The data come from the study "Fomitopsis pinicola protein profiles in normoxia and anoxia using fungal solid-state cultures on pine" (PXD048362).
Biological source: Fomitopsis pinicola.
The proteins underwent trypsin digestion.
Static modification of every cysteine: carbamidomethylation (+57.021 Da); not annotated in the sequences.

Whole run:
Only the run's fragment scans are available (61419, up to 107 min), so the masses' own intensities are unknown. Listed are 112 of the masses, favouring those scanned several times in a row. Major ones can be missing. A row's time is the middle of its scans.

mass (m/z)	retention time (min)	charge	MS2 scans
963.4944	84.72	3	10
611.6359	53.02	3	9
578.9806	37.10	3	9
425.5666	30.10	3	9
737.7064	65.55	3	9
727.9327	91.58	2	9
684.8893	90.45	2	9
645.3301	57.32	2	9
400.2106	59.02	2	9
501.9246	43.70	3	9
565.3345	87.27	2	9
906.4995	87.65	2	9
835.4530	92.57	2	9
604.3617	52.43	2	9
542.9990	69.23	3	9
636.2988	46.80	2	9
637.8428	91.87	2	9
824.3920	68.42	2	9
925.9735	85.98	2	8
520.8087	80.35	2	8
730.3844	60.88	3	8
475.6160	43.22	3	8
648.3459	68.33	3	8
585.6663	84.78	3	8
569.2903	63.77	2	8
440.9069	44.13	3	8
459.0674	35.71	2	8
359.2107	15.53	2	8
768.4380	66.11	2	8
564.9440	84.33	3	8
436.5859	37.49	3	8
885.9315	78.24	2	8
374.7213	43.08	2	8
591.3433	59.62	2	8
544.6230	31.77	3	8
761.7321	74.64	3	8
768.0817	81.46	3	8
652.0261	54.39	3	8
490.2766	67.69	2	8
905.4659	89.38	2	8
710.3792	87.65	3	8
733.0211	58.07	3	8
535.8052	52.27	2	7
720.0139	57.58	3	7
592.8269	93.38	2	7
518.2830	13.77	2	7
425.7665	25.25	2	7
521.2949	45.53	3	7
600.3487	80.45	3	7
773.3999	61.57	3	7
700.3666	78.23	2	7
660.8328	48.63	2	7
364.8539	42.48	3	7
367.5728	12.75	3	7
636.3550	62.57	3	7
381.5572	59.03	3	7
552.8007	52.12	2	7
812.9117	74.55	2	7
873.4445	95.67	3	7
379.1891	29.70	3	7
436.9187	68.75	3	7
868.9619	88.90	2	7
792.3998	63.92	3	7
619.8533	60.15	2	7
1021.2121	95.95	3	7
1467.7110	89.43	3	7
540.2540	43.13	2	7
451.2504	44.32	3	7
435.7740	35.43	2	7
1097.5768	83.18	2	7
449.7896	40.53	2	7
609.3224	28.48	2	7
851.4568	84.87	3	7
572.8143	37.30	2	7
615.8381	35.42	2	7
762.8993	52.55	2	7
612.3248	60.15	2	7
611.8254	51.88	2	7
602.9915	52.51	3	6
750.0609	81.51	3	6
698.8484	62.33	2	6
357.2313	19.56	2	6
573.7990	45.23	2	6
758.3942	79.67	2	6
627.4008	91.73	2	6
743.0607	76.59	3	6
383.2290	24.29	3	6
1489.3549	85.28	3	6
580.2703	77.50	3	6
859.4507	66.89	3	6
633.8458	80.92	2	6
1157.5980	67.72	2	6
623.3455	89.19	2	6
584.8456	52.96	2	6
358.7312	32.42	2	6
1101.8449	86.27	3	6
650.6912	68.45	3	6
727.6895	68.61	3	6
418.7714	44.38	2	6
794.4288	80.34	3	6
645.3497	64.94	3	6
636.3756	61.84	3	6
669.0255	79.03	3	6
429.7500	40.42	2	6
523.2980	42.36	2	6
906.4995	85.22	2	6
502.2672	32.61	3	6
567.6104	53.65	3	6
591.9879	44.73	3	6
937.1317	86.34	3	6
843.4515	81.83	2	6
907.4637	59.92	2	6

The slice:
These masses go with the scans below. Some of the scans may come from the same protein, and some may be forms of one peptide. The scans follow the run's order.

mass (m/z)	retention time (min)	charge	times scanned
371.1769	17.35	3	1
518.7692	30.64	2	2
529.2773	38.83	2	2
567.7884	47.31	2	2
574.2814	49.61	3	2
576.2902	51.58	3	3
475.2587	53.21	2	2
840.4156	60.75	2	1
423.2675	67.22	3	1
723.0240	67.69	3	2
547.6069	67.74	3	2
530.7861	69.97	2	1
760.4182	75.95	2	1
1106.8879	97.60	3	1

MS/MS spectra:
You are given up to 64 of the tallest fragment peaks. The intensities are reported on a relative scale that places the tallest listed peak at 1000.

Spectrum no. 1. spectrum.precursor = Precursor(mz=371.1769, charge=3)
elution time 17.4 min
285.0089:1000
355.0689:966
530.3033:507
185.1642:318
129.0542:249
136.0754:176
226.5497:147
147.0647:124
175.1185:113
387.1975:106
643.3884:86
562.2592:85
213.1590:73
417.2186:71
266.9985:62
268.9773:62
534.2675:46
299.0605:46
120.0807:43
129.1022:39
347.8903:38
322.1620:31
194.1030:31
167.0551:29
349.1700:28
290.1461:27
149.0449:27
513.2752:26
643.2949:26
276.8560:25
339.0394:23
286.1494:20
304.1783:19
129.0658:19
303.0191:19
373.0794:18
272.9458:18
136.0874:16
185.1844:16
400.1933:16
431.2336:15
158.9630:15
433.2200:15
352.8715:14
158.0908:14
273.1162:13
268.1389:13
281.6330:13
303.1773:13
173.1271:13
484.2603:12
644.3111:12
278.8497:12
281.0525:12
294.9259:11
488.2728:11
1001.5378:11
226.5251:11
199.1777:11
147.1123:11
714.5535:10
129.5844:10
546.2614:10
Identified fragments: y1 (175.1185); y2 (290.1461); y3 (387.1975); y3++ (194.1030); b2 (304.1783); b3 (433.2200); b4 (562.2592); b4++ (281.6330); y1-NH3 (158.0908); y2-NH3 (273.1162); a4 (534.2675); Imm-F (120.0807); Imm-Y (136.0754)
Proposed peptide: FREEYPDR - 90%

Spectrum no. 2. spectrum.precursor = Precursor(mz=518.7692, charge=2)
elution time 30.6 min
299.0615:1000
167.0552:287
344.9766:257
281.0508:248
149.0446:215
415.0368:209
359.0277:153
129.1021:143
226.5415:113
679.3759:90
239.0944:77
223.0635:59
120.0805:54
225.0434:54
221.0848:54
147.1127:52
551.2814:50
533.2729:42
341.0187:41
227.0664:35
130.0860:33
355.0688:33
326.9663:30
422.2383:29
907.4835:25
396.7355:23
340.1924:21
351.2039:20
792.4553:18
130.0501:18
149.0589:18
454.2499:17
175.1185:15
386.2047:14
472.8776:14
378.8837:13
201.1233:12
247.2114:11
Identified fragments: y1 (147.1127); y3 (351.2039); y4 (422.2383); y5 (551.2814); y6 (679.3759); y6++ (340.1924); y7 (792.4553); y7++ (396.7355); y8 (907.4835); y8++ (454.2499); b1 (130.0501); y1-H2O (129.1021); y1-NH3 (130.0860); y5-H2O (533.2729); b2-H2O (227.0664); Imm-F (120.0805)
Proposed peptide: [+42.0106]-SDIKEAGFK - 90%

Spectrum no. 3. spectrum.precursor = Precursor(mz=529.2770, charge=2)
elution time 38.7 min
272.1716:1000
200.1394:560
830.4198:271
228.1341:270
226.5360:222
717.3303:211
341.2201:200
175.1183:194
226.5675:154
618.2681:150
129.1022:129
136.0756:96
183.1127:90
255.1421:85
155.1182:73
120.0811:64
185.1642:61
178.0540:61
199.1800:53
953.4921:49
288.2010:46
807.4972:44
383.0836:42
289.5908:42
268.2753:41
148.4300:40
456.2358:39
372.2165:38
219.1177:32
Identified fragments: y1 (175.1183); y2 (272.1716); y5 (618.2681); y6 (717.3303); y7 (830.4198); b2 (228.1341); b3 (341.2201); y2-NH3 (255.1421); a2 (200.1394)
Proposed peptide: NLLVACDPR - 99%

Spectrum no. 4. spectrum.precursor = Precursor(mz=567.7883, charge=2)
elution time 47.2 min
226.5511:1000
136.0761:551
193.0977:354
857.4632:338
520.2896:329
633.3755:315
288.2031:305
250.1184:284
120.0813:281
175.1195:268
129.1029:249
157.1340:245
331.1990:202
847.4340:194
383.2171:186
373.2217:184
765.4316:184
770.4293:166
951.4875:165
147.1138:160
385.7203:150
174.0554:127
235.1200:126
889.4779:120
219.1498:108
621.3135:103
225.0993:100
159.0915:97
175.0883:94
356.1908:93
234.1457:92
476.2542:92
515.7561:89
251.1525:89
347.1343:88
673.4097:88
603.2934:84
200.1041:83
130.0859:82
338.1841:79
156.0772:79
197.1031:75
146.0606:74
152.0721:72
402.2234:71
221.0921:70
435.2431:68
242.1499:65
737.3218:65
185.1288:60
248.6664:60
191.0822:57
Identified fragments: none
Proposed peptide: no reliable match

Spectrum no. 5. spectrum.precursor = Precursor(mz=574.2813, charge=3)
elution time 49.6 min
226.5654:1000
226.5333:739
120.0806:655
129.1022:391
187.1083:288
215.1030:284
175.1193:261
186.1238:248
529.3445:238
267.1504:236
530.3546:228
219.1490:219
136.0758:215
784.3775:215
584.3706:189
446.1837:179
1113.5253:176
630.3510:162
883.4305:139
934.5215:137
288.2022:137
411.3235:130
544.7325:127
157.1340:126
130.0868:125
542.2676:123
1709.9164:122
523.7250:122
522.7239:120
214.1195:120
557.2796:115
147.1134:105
Identified fragments: y1 (147.1134); y5 (542.2676); y7 (784.3775); y8 (883.4305); y10 (1113.5253); b2 (215.1030); y1-H2O (129.1022); y1-NH3 (130.0868); a2 (187.1083); Imm-F (120.0806)
Proposed peptide: VDVFFTEVNQSGHNK - 90%

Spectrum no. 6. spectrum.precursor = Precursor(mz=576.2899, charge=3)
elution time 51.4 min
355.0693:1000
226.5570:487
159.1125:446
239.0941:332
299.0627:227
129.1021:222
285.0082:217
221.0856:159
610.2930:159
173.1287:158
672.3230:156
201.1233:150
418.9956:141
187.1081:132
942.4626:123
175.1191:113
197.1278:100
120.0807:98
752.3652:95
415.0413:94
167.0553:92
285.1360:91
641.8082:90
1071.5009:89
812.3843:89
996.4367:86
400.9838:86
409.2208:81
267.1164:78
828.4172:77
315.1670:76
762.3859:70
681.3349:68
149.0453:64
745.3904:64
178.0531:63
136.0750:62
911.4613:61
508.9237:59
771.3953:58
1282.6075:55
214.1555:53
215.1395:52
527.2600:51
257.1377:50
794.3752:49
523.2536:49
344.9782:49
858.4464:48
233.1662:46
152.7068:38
Identified fragments: y1 (175.1191); y5 (672.3230); y6 (771.3953); y7 (828.4172); y8 (942.4626); y9 (1071.5009); b2 (187.1081); b3 (315.1670); a2 (159.1125)
Proposed peptide: SVQIDLENGVCSHIR - 99%

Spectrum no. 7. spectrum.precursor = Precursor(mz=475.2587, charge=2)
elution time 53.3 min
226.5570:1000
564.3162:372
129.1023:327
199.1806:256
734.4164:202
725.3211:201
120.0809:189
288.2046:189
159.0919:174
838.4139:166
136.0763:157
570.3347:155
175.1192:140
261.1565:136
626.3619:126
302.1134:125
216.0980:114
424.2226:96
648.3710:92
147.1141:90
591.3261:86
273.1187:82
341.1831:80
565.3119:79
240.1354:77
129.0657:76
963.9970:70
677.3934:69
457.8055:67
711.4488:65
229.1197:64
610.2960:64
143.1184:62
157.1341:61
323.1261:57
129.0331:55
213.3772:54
Identified fragments: y1 (175.1192); y2 (288.2046); y4 (564.3162); y5 (677.3934); y6 (734.4164); b2 (216.0980); b3 (273.1187); Imm-F (120.0809)
Proposed peptide: TNGIFELR - 99%
Further peaks fit a co-eluting peptide: ILDWYNK, charge 2, m/z 476.25; its peaks: y1 (147.1141); y2 (261.1565); y3 (424.2226); y4 (610.2960); y5 (725.3211); y6 (838.4139)

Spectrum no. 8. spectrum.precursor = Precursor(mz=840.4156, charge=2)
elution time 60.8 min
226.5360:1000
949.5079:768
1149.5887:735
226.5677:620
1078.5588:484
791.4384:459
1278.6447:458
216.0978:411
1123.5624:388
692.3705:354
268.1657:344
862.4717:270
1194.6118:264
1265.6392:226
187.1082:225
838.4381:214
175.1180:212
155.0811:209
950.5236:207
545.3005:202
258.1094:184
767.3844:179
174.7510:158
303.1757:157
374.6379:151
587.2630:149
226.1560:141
Identified fragments: y1 (175.1180); y2 (303.1757); y4 (545.3005); y5 (692.3705); y6 (791.4384); y7 (862.4717); y8 (949.5079); y9 (1078.5588); y10 (1149.5887); y11 (1278.6447); b2 (187.1082); int SQ (216.0978); int QE (258.1094)
Proposed peptide: VSSQEAESAVFELQR - 99%

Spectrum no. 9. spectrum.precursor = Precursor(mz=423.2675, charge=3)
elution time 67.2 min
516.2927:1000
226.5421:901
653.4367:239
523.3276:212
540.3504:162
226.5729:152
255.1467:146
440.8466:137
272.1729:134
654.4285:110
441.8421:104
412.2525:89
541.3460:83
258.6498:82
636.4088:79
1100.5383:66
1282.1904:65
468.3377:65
Identified fragments: y2 (272.1729); y4 (516.2927); y4++ (258.6498); b5 (540.3504); b6 (653.4367); y2-NH3 (255.1467); b5-NH3 (523.3276); b6-NH3 (636.4088); int LALN (412.2525)
Proposed peptide: KLALNLVPFPR - 90%

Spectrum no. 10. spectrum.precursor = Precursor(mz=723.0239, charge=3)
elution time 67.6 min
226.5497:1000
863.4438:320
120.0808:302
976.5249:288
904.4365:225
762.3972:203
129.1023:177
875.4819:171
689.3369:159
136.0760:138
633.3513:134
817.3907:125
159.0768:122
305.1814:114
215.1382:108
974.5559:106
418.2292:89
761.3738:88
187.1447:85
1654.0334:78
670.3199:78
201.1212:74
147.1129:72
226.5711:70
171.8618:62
Identified fragments: y1 (147.1129); y6 (689.3369); y8 (817.3907); y9 (904.4365); b7 (863.4438); b8 (976.5249); y1-H2O (129.1023); y2-NH3 (201.1212); Imm-F (120.0808)
Proposed peptide: LFRPDSFITGESGAGNNWAK - 85%

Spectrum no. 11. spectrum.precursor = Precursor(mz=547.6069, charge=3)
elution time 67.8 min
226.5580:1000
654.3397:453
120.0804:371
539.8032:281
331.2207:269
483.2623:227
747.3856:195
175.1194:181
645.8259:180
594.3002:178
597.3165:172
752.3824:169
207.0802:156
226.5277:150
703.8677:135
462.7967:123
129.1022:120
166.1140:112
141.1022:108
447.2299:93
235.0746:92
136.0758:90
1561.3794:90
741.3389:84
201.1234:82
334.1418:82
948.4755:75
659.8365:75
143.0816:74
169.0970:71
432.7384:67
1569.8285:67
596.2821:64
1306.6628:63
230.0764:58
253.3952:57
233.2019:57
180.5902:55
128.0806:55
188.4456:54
Identified fragments: y1 (175.1194); y2 (331.2207); y2++ (166.1140); y7++ (432.7384); y8++ (483.2623); y9++ (539.8032); y10++ (597.3165); y11++ (654.3397); y12++ (703.8677); y13++ (747.3856); b2 (235.0746); b3 (334.1418); y11-NH3++ (645.8259); a2 (207.0802); int ND (230.0764); Imm-F (120.0804)
Proposed peptide: M[+15.9949]SVNDLTSALFDRR - 99%

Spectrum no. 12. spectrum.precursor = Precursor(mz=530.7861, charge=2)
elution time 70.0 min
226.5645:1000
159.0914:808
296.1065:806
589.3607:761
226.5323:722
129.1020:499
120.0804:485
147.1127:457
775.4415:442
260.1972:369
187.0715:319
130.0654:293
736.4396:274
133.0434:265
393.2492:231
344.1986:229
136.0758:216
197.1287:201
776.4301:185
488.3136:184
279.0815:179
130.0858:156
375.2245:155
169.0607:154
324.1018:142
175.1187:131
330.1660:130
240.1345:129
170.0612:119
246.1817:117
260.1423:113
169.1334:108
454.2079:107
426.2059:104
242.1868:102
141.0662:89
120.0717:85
Identified fragments: y1 (147.1127); y2 (260.1972); y3 (375.2245); y4 (488.3136); y5 (589.3607); y6 (775.4415); b2 (187.0715); y1-H2O (129.1020); y1-NH3 (130.0858); y2-H2O (242.1868); b2-H2O (169.0607); b4-H2O (454.2079); int TID (330.1660); Imm-W (159.0914)
Proposed peptide: EGVWTIDLK - 99%

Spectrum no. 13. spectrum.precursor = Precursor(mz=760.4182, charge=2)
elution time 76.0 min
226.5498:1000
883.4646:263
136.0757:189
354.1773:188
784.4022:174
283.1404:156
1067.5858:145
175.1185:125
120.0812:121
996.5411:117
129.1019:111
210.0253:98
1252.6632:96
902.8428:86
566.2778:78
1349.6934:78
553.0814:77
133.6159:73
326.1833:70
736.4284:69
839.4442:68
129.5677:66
Identified fragments: y1 (175.1185); y6 (784.4022); y7 (883.4646); y8 (996.5411); y9 (1067.5858); y11 (1252.6632); b8 (736.4284); int PGQ (283.1404); int APGQ (354.1773); Imm-F (120.0812); Imm-Y (136.0757)
Proposed peptide: VAPGQAIVFAVYER - 90%

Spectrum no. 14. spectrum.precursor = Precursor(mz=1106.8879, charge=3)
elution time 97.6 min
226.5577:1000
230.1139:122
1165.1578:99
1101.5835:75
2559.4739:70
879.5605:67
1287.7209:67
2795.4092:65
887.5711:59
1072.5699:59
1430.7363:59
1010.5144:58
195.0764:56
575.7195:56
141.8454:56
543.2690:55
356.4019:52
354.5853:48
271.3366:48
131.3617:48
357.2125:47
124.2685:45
Identified fragments: y9 (887.5711); y15 (1287.7209); y22++ (1072.5699); b2 (230.1139)
Proposed peptide: TQTEACDALQGFQMIHSLGGGTGAGLGSLLLSK - 60%

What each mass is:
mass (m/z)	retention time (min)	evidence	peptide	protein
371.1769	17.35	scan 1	FREEYPDR	Tubulin beta chain (S8G5U6)
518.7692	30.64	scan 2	[+42.0106]-SDIKEAGFK	SCP2 domain-containing protein (S8FIZ7)
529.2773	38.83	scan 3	NLLVACDPR	Tubulin beta chain (S8G5U6)
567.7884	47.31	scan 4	unknown	-
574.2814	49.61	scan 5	VDVFFTEVNQSGHNK	Tubulin beta chain (S8G5U6)
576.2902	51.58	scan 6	SVQIDLENGVCSHIR	Tubulin beta chain (S8G5U6)
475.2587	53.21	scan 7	TNGIFELR	SCP2 domain-containing protein (S8FIZ7)
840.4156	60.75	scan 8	VSSQEAESAVFELQR	Tubulin beta chain (S8G5U6)
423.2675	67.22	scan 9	KLALNLVPFPR	Tubulin beta chain (S8G5U6)
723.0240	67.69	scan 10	LFRPDSFITGESGAGNNWAK	Tubulin beta chain (S8G5U6)
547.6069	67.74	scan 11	M[+15.9949]SVNDLTSALFDRR	Tubulin beta chain (S8G5U6)
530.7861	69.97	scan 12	EGVWTIDLK	SCP2 domain-containing protein (S8FIZ7)
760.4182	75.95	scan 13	VAPGQAIVFAVYER	Mitochondrial carrier (S8ECT7)
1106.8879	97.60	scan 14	TQTEACDALQGFQMIHSLGGGTGAGLGSLLLSK (uncertain)	Tubulin beta chain (S8G5U6), if the peptide is right

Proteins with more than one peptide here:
- Scans 1, 3, 5, 6, 8, 9, 10 and 11: 8 peptides of Tubulin beta chain (FOMPIDRAFT_1021375, S8G5U6, Fomitopsis schrenkii). These scans cover residues 48-62, 67-81, 88-107, 159-166, 256-266, 288-310 and 325-339 of its 456 residues. Scan 14 may belong here too.
- Scans 2, 7 and 12: 3 peptides of SCP2 domain-containing protein (FOMPIDRAFT_1029896, S8FIZ7, Fomitopsis schrenkii). These scans cover residues 2-10, 37-44 and 52-60 of its 129 residues.